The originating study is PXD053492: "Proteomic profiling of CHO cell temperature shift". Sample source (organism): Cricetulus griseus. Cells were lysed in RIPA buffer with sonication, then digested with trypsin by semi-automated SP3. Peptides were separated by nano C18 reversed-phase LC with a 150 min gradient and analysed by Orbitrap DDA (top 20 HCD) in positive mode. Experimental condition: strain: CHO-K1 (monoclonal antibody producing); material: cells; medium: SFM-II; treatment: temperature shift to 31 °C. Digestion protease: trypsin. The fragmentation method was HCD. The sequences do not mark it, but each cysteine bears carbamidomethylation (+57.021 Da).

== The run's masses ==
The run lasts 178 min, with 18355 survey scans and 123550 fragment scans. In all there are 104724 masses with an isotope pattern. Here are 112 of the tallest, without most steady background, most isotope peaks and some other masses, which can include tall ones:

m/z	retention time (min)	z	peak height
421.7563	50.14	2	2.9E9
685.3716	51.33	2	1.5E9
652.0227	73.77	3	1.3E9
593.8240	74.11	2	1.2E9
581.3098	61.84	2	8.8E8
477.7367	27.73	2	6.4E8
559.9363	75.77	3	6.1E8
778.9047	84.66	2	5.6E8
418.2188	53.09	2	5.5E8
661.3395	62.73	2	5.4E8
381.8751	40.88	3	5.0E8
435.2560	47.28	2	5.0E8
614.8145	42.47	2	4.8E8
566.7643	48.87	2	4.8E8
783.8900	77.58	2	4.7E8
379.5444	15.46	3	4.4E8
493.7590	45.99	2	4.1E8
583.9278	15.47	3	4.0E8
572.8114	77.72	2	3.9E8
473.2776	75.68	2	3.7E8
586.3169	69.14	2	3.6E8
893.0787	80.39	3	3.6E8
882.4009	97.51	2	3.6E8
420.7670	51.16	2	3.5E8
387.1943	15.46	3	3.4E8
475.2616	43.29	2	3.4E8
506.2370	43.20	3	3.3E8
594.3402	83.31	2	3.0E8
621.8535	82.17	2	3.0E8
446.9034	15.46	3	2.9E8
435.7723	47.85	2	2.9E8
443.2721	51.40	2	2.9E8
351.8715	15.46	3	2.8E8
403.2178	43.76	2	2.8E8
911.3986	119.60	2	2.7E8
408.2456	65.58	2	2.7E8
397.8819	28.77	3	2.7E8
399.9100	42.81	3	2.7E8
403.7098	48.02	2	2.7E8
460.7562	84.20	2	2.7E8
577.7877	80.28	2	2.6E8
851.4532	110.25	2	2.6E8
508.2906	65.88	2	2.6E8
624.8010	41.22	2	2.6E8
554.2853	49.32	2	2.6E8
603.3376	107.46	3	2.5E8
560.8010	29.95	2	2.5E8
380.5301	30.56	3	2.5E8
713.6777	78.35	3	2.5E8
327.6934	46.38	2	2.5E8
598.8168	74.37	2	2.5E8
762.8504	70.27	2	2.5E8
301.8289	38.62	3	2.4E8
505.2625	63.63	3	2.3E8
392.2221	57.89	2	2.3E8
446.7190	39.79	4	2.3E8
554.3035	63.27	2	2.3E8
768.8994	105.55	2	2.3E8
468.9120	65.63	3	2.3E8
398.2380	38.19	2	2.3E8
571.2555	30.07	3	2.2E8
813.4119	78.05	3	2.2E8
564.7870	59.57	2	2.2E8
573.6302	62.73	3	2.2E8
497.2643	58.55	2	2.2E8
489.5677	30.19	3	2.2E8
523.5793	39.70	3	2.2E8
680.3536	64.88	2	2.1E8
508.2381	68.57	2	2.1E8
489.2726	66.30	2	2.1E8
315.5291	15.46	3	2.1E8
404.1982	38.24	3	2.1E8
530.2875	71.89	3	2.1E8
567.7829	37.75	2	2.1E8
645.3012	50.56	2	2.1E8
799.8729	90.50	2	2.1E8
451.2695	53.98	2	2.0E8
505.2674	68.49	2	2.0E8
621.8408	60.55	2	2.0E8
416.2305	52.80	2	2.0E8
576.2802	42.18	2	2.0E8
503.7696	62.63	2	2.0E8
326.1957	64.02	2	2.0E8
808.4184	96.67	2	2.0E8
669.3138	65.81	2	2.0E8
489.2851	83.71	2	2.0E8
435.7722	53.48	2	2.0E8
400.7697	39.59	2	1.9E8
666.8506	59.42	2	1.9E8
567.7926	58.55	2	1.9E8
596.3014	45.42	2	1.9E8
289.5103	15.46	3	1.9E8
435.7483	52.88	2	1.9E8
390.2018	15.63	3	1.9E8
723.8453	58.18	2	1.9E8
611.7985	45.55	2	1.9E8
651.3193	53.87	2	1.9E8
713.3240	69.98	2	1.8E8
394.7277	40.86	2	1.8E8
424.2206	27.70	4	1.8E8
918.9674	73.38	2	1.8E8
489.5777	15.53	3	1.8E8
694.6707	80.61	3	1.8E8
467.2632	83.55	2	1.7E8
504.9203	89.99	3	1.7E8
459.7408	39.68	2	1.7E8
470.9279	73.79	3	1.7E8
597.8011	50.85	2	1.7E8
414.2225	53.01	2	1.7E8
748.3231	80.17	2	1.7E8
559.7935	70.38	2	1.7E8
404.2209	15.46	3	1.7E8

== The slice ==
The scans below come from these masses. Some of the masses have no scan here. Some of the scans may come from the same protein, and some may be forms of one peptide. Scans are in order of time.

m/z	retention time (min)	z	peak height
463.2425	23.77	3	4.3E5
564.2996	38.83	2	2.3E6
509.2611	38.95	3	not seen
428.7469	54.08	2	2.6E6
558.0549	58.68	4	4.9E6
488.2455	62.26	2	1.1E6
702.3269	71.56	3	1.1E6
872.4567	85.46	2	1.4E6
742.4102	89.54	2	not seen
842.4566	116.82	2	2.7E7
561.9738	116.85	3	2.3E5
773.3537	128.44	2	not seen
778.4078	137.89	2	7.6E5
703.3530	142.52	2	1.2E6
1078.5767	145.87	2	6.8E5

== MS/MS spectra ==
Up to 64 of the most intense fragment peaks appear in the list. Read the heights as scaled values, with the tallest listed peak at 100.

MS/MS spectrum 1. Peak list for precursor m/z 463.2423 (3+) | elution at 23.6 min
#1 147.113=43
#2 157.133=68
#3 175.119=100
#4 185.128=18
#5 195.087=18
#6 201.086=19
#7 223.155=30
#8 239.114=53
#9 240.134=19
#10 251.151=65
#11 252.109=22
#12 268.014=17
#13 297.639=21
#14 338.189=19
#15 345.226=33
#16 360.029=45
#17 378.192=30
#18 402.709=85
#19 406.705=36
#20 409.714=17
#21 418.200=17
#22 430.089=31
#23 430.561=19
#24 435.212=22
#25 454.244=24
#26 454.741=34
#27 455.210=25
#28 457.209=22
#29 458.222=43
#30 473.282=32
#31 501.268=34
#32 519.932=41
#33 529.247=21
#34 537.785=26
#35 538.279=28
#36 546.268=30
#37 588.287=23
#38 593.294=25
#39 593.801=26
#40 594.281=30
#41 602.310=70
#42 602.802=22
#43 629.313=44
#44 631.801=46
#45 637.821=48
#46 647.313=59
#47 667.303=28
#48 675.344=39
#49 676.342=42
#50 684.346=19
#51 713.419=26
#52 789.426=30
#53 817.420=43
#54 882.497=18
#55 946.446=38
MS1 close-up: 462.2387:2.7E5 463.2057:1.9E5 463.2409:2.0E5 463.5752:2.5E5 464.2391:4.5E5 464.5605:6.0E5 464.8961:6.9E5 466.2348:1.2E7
ID: LAEKESQEQGLR, 0.99
Ions assigned:
m/z 175.119: y1
m/z 345.226: y3
m/z 473.282: y4
m/z 817.420: y7
m/z 946.446: y8
m/z 537.785: y9++
m/z 602.310: y10++
m/z 637.821: y11++
m/z 185.128: b2
m/z 458.222: b8++
m/z 593.294: y10-H2O++
m/z 629.313: y11-NH3++
m/z 157.133: a2

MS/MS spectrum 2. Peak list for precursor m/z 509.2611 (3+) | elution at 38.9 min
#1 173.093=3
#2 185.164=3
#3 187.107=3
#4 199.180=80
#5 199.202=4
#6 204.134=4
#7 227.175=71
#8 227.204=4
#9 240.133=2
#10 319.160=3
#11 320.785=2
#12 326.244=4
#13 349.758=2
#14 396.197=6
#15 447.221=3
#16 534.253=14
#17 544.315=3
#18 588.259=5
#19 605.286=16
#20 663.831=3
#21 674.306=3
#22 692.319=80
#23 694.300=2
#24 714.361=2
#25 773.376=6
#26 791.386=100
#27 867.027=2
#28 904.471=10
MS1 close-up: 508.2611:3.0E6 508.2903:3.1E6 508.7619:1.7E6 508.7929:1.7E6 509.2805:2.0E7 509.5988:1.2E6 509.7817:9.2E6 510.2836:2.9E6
ID: no reliable match

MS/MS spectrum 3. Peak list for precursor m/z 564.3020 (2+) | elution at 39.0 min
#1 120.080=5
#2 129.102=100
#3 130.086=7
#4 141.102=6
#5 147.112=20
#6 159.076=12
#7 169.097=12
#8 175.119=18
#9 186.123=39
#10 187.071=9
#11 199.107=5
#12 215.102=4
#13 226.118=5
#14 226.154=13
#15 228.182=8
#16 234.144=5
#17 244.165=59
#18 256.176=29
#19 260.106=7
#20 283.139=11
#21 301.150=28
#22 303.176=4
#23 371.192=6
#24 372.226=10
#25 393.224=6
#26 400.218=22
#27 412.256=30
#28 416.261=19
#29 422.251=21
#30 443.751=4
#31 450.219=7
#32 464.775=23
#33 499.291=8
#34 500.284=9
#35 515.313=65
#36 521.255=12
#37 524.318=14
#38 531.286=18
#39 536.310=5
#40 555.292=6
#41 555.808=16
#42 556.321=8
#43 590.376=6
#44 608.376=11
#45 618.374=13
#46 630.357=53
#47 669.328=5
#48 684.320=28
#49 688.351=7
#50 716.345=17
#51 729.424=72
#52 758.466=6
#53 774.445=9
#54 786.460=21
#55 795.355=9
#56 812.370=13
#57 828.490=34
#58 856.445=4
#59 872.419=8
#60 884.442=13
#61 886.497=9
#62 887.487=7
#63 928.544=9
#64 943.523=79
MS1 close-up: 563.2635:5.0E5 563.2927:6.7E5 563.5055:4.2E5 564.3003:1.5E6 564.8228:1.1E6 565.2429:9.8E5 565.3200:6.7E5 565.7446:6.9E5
ID: RVPS(+79.97)PVPAPK, 0.98
Ions assigned:
m/z 147.112: y1
m/z 244.165: y2
m/z 412.256: y4
m/z 608.376: y6
m/z 872.419: y8
m/z 256.176: b2
m/z 716.345: b6
m/z 884.442: b8
m/z 129.102: y1-H2O
m/z 130.086: y1-NH3
m/z 226.154: y2-H2O
m/z 774.445: y8-H3PO4
m/z 422.251: b4-H3PO4
m/z 618.374: b6-H3PO4
m/z 786.460: b8-H3PO4
m/z 228.182: a2
m/z 688.351: a6
m/z 856.445: a8
m/z 515.313: precursor-H3PO4++
m/z 555.292: precursor-H2O++

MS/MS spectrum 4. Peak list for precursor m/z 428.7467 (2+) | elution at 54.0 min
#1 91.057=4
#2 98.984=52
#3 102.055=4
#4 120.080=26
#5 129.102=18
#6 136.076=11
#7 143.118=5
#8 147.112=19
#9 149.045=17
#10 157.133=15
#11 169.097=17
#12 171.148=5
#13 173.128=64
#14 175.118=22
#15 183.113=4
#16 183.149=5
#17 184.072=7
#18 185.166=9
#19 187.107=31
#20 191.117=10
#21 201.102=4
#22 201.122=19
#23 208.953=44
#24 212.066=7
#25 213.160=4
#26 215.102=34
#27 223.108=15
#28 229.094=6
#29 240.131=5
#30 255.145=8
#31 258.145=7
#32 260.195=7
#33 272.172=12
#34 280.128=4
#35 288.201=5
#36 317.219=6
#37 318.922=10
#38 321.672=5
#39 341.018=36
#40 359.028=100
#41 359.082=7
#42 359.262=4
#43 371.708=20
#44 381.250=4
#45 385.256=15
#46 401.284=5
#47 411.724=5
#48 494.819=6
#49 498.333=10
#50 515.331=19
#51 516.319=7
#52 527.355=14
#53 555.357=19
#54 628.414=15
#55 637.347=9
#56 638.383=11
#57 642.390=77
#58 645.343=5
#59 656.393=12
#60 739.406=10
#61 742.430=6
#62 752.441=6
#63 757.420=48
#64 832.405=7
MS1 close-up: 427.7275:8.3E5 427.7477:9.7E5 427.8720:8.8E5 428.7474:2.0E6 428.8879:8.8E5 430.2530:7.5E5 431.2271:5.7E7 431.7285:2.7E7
ID: VDSGLLPR, 0.99
Ions assigned:
m/z 175.118: y1
m/z 272.172: y2
m/z 385.256: y3
m/z 498.333: y4
m/z 555.357: y5
m/z 642.390: y6
m/z 757.420: y7
m/z 215.102: b2
m/z 255.145: y2-NH3
m/z 739.406: y7-H2O
m/z 187.107: a2
m/z 258.145: internal-SGL
m/z 381.250: internal-GLLP

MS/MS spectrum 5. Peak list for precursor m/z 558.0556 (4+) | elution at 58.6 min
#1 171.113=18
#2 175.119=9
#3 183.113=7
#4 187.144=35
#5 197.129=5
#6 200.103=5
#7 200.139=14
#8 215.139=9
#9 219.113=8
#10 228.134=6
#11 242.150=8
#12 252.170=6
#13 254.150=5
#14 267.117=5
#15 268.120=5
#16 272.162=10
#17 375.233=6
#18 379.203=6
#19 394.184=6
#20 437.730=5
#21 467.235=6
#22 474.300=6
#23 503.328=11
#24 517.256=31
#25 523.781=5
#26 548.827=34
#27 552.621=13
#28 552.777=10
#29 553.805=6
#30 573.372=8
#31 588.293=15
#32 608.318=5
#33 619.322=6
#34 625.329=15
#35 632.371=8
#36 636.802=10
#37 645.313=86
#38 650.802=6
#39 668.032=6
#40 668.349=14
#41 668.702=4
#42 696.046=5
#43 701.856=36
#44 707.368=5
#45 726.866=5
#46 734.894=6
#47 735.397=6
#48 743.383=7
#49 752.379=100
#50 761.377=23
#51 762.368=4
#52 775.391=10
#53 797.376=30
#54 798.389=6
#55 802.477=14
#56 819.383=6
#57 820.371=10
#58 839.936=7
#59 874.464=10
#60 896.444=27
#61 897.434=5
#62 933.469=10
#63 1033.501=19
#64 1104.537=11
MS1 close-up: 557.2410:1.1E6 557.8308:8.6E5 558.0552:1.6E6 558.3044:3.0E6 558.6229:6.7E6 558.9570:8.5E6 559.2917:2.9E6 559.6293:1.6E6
ID: NLKPVKPMQFLGDEETVRK, 0.99
Ions assigned:
m/z 503.328: y4
m/z 252.170: y4++
m/z 632.371: y5
m/z 933.469: y8
m/z 467.235: y8++
m/z 523.781: y9++
m/z 726.866: y12++
m/z 775.391: y13++
m/z 517.256: y13+++
m/z 625.329: y16+++
m/z 668.032: y17+++
m/z 228.134: b2
m/z 734.894: b13++
m/z 200.139: a2
m/z 553.805: precursor-NH3++++
m/z 735.397: b13++ isotope
Looks chimeric with: QAITQVVISR/2 at m/z 557.83, with y1 175.119, b2 200.103, y3 375.233, y4 474.300, y5 573.372, y7 802.477

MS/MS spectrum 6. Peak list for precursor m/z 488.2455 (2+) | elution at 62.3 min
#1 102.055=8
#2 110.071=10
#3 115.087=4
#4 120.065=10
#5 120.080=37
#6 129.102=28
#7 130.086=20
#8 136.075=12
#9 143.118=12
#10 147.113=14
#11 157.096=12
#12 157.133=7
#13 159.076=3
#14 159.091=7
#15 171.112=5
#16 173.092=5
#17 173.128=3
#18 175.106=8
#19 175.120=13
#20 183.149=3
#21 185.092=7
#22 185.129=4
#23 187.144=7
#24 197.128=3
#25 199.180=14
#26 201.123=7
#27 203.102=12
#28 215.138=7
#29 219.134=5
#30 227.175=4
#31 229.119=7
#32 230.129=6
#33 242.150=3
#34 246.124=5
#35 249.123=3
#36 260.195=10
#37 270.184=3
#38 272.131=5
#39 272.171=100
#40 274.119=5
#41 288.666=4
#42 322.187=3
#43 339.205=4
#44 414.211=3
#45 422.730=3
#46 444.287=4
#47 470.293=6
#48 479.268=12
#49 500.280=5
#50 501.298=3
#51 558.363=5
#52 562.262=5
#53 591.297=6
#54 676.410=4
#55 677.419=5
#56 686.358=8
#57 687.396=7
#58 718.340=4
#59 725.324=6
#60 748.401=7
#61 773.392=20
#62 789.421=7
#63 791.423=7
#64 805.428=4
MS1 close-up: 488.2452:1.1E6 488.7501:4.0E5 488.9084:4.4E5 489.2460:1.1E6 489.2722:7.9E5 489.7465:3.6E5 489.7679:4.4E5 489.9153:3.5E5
ID: TTSWLDPR, 0.95
Ions assigned:
m/z 175.120: y1
m/z 272.171: y2
m/z 500.280: y4
m/z 686.358: y5
m/z 773.392: y6
m/z 203.102: b2
m/z 185.092: b2-H2O
m/z 175.106: a2
m/z 159.091: immonium W

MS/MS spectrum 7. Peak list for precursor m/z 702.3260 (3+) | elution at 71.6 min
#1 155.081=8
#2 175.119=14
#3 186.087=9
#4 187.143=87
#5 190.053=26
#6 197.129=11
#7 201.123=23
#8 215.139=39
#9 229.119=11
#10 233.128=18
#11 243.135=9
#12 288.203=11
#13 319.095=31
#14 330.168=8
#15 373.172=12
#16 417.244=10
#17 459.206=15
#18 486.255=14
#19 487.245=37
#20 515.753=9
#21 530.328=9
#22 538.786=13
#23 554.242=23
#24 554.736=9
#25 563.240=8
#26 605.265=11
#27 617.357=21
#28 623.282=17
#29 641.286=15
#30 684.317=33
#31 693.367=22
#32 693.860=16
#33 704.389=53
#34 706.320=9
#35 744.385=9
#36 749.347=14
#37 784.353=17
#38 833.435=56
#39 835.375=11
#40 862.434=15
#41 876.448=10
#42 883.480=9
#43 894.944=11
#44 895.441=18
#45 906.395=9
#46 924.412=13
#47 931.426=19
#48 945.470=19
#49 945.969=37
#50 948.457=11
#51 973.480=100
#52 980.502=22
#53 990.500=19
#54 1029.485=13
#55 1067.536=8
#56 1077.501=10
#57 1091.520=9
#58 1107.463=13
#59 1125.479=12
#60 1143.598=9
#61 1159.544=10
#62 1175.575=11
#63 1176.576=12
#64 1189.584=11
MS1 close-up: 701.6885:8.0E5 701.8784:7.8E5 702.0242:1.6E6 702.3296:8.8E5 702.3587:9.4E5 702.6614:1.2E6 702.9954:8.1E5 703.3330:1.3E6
ID: ELSHSSPGENSFESSLELR, 0.99
Ions assigned:
m/z 175.119: y1
m/z 288.203: y2
m/z 417.244: y3
m/z 530.328: y4
m/z 617.357: y5
m/z 704.389: y6
m/z 833.435: y7
m/z 980.502: y8
m/z 1067.536: y9
m/z 684.317: y12++
m/z 243.135: b2
m/z 330.168: b3
m/z 641.286: b6
m/z 924.412: b9
m/z 1125.479: b11
m/z 563.240: b11++
m/z 623.282: b6-H2O
m/z 906.395: b9-H2O
m/z 1107.463: b11-H2O
m/z 554.242: b11-H2O++
m/z 554.736: b11-NH3++
m/z 215.139: a2

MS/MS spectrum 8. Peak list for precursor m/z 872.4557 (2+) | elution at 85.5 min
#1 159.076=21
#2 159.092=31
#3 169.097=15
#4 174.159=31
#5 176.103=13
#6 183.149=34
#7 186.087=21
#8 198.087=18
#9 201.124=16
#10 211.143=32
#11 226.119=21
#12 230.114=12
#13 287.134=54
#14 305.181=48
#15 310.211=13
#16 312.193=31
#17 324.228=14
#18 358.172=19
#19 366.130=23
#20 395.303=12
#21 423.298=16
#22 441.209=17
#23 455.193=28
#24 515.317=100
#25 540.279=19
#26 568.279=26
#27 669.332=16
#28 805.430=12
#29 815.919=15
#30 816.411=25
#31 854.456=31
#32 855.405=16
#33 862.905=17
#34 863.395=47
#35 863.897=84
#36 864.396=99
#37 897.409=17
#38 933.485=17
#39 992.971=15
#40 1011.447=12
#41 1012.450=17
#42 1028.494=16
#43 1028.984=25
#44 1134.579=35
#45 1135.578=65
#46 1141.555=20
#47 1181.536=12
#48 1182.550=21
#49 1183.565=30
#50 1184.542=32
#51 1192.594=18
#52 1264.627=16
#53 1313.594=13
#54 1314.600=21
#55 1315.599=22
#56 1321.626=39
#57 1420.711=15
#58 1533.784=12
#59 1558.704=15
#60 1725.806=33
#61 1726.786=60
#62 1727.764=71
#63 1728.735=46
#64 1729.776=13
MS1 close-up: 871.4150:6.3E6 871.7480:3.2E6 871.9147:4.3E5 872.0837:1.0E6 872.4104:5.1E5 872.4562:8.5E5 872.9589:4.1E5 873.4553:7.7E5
ID: LPLVECVQMTQAVQK, 0.90
Ions assigned:
m/z 805.430: y7
m/z 933.485: y8
m/z 1192.594: y10
m/z 1321.626: y11
m/z 1420.711: y12
m/z 1533.784: y13
m/z 815.919: y14++
m/z 211.143: b2
m/z 324.228: b3
m/z 423.298: b4
m/z 183.149: a2
m/z 395.303: a4

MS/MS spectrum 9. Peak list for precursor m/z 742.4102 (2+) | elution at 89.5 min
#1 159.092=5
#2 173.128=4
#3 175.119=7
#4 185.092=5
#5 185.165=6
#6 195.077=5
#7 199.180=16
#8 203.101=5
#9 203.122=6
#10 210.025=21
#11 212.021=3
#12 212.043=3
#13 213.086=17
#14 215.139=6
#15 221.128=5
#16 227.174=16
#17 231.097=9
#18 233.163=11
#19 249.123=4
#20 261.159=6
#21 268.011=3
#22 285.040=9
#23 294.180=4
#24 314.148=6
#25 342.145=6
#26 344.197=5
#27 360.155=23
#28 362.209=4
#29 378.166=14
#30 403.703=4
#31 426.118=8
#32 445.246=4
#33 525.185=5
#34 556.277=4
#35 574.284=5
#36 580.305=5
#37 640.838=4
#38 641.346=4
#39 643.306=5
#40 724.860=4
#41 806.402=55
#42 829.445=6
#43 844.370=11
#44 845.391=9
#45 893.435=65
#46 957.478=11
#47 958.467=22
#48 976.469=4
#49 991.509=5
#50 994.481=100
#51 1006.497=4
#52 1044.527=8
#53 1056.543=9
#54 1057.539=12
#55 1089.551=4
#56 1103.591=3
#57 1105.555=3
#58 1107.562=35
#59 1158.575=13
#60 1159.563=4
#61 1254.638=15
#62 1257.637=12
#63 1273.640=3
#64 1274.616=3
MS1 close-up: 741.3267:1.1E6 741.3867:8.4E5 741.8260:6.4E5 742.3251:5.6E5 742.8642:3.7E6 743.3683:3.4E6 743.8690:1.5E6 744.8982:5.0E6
ID: ILVNSQYTASIFK, 0.90
Ions assigned:
m/z 294.180: y2
m/z 829.445: y7
m/z 1044.527: y9
m/z 1158.575: y10
m/z 1257.637: y11
m/z 227.174: b2
m/z 199.180: a2
Looks chimeric with: ETFLTSPEELYR/2 at m/z 742.86, with y1 175.119, b2 231.097, b3 378.166, y4 580.305, y6 806.402, y7 893.435, y8 994.481, y9 1107.562, y10 1254.638

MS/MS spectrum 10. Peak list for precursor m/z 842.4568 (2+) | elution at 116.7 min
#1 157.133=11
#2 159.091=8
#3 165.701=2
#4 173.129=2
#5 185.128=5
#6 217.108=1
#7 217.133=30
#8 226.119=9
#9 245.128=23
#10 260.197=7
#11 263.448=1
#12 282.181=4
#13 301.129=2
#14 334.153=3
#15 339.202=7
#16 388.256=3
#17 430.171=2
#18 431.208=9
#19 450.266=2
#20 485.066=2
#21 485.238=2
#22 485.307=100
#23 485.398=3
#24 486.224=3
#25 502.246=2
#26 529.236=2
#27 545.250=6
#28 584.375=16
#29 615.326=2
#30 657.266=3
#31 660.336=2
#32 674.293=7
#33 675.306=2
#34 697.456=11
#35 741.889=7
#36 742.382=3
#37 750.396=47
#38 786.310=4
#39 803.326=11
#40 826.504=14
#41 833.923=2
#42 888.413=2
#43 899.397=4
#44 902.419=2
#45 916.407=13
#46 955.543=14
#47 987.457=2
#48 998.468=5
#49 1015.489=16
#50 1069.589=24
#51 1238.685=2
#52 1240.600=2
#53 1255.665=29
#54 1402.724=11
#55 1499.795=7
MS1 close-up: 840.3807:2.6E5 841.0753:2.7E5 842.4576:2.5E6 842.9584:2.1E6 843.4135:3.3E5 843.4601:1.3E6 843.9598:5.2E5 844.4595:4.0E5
ID: ALPFWNEEIVPQIK, 0.99
Ions assigned:
m/z 260.197: y2
m/z 388.256: y3
m/z 485.307: y4
m/z 584.375: y5
m/z 697.456: y6
m/z 826.504: y7
m/z 955.543: y8
m/z 1069.589: y9
m/z 1255.665: y10
m/z 1402.724: y11
m/z 1499.795: y12
m/z 750.396: y12++
m/z 185.128: b2
m/z 282.181: b3
m/z 615.326: b5
m/z 987.457: b8
m/z 741.889: y12-NH3++
m/z 157.133: a2
m/z 217.133: internal-PF-CO
m/z 226.119: internal-PQ
m/z 245.128: internal-PF
m/z 301.129: internal-WN
m/z 334.153: internal-FW
m/z 339.202: internal-PQI
m/z 430.171: internal-WNE
m/z 431.208: internal-PFW
m/z 545.250: internal-PFWN
m/z 674.293: internal-PFWNE
m/z 159.091: immonium W

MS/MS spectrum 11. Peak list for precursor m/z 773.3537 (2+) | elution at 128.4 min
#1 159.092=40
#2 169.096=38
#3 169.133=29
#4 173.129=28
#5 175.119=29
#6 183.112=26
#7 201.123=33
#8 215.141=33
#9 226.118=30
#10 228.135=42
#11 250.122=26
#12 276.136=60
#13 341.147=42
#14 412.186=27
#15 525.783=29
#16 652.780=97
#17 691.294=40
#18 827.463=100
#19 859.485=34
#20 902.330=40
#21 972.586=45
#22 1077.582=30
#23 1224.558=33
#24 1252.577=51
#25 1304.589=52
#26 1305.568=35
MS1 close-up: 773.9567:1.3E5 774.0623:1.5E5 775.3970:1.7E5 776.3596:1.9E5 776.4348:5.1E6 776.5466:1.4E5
ID: none found

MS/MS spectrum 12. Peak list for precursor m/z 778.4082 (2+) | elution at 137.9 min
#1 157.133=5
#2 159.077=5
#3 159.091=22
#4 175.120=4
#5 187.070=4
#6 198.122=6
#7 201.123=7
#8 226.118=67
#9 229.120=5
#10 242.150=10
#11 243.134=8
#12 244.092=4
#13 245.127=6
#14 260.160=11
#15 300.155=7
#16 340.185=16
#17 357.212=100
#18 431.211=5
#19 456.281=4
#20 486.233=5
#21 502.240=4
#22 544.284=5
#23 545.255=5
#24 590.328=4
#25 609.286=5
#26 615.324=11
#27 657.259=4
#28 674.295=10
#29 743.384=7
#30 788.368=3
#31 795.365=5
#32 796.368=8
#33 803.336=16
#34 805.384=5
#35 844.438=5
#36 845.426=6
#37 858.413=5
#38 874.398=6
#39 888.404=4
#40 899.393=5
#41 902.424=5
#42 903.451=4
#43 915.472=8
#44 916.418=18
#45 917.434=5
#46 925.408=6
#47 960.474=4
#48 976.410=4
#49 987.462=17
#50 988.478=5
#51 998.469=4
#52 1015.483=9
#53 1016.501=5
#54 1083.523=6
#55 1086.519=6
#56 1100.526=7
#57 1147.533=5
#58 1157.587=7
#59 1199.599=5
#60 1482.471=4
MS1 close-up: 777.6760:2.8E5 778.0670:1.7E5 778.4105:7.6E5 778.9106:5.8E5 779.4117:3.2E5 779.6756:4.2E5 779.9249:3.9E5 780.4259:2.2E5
Relative to scan 10, this peptide measures about 128.10 Da lighter. The peaks in common include that scan's b5 and b8. Shifted by that mass: scan 10's y3 to 260.160 (y2 here), y4 to 357.212 (y3 here), y5 to 456.281 (y4 here).
ID: ALPFWNEEIVPQI, 0.99
Ions assigned:
m/z 260.160: y2
m/z 357.212: y3
m/z 456.281: y4
m/z 615.324: b5
m/z 858.413: b7
m/z 987.462: b8
m/z 1100.526: b9
m/z 1199.599: b10
m/z 242.150: y2-H2O
m/z 243.134: y2-NH3
m/z 340.185: y3-NH3
m/z 1083.523: b9-NH3
m/z 157.133: a2
m/z 674.295: internal-PFWNE
m/z 803.336: internal-PFWNEE
m/z 159.091: immonium W

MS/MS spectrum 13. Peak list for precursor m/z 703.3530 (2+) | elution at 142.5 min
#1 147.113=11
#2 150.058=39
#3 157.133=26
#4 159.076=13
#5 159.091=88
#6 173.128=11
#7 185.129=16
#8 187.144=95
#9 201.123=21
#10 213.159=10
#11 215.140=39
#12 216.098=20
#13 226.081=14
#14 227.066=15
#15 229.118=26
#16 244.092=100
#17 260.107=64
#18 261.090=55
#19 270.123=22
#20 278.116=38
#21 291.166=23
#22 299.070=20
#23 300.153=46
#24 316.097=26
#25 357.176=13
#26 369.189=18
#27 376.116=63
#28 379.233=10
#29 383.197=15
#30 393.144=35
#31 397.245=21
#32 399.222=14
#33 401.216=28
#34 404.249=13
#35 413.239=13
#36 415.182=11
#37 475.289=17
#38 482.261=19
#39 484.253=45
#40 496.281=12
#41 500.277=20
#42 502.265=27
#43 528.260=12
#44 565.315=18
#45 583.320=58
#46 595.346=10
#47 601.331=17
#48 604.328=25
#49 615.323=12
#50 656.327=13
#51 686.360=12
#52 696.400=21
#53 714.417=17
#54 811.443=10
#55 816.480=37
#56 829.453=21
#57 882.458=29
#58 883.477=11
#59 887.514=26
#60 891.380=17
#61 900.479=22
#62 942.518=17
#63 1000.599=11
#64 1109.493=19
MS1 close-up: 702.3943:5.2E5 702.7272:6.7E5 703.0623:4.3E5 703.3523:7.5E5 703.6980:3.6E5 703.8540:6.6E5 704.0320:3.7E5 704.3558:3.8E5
ID: TLWTVLDAIDQM, 0.99
Ions assigned:
m/z 150.058: y1
m/z 278.116: y2
m/z 393.144: y3
m/z 215.140: b2
m/z 401.216: b3
m/z 502.265: b4
m/z 601.331: b5
m/z 714.417: b6
m/z 829.453: b7
m/z 900.479: b8
m/z 260.107: y2-H2O
m/z 261.090: y2-NH3
m/z 376.116: y3-NH3
m/z 484.253: b4-H2O
m/z 583.320: b5-H2O
m/z 696.400: b6-H2O
m/z 811.443: b7-H2O
m/z 882.458: b8-H2O
m/z 187.144: a2
m/z 157.133: internal-AI-CO
m/z 173.128: internal-TV-CO
m/z 185.129: internal-AI
m/z 201.123: internal-TV
m/z 213.159: internal-VL
m/z 216.098: internal-DQ-CO
m/z 229.118: internal-LD
m/z 244.092: internal-DQ
m/z 300.153: internal-LDA
m/z 357.176: internal-IDQ
m/z 399.222: internal-VLDA
m/z 413.239: internal-LDAI
m/z 415.182: internal-DAID
m/z 159.091: immonium W

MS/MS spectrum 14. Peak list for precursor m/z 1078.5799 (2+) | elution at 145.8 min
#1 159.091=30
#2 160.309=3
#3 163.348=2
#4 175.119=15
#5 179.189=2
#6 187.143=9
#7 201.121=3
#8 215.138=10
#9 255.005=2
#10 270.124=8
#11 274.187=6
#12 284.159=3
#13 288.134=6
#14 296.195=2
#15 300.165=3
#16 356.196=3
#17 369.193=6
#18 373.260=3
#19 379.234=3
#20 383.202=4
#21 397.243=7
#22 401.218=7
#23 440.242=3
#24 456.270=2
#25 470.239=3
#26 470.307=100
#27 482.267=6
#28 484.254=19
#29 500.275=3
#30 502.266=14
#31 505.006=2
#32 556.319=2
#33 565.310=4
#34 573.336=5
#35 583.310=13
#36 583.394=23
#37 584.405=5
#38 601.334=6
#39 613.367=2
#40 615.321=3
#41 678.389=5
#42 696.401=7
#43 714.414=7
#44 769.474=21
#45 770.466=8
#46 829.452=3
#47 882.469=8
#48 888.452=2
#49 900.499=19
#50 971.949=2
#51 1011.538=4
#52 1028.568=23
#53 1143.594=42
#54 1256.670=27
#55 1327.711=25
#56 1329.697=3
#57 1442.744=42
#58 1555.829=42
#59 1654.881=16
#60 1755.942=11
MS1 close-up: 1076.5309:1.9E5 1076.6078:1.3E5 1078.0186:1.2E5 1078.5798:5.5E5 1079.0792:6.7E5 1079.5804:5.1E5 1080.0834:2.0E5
Compared with scan 13, this peptide measures about 750.45 Da heavier. Recurring here: that scan's b2, b3, b4, b5, b6 and b7. Shifted by that mass: that scan's y2 to 1028.568 (y8 here), y3 to 1143.594 (y9 here).
ID: TLWTVLDAIDQMWLPVVR, 0.99
Ions assigned:
m/z 175.119: y1
m/z 274.187: y2
m/z 373.260: y3
m/z 470.307: y4
m/z 583.394: y5
m/z 769.474: y6
m/z 1028.568: y8
m/z 1143.594: y9
m/z 1327.711: y11
m/z 1442.744: y12
m/z 1555.829: y13
m/z 1654.881: y14
m/z 1755.942: y15
m/z 215.138: b2
m/z 401.218: b3
m/z 502.266: b4
m/z 601.334: b5
m/z 714.414: b6
m/z 829.452: b7
m/z 1256.670: b11
m/z 1011.538: y8-NH3
m/z 383.202: b3-H2O
m/z 484.254: b4-H2O
m/z 696.401: b6-H2O
m/z 882.469: b8-H2O
m/z 187.143: a2
m/z 573.336: a5
m/z 201.121: internal-TV
m/z 270.124: internal-WT-H2O
m/z 288.134: internal-WT
m/z 296.195: internal-PVV
m/z 159.091: immonium W

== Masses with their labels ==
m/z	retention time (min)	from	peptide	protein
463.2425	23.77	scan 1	LAEKESQEQGLR	Hip1r
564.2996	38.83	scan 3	RVPS(+79.97)PVPAPK	Serine/arginine repetitive matrix protein 2 (G3IFB0)
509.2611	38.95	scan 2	unlabelled	-
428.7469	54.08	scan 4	VDSGLLPR	Serine/arginine repetitive matrix protein 2 (G3IFB0)
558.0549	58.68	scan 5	NLKPVKPMQFLGDEETVRK	Pgam1
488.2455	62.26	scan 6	TTSWLDPR	Yap1
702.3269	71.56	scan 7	ELSHSSPGENSFESSLELR	Serine/arginine repetitive matrix protein 2 (G3IFB0)
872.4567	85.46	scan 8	LPLVECVQMTQAVQK	Pfkp
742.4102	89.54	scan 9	ILVNSQYTASIFK	Alg2
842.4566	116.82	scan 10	ALPFWNEEIVPQIK	Pgam1
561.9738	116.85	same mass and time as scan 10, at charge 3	ALPFWNEEIVPQIK	Pgam1
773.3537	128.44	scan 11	unlabelled	-
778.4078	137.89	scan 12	ALPFWNEEIVPQI	Pgam1
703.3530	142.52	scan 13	TLWTVLDAIDQM	Pgam1
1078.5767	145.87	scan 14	TLWTVLDAIDQMWLPVVR	Pgam1

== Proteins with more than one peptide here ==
- Scans 3, 4 and 7: 3 peptides of Serine/arginine repetitive matrix protein 2 (I79_022432, G3IFB0). These scans cover residues 967-974, 1309-1327 and 2565-2574 of its 2791 residues.
- Scans 5, 10, 12, 13 and 14: 5 peptides of Phosphoglycerate mutase (Pgam1, A0A8C2QCM0). These scans cover residues 66-83, 163-176 and 223-241 of its 254 residues.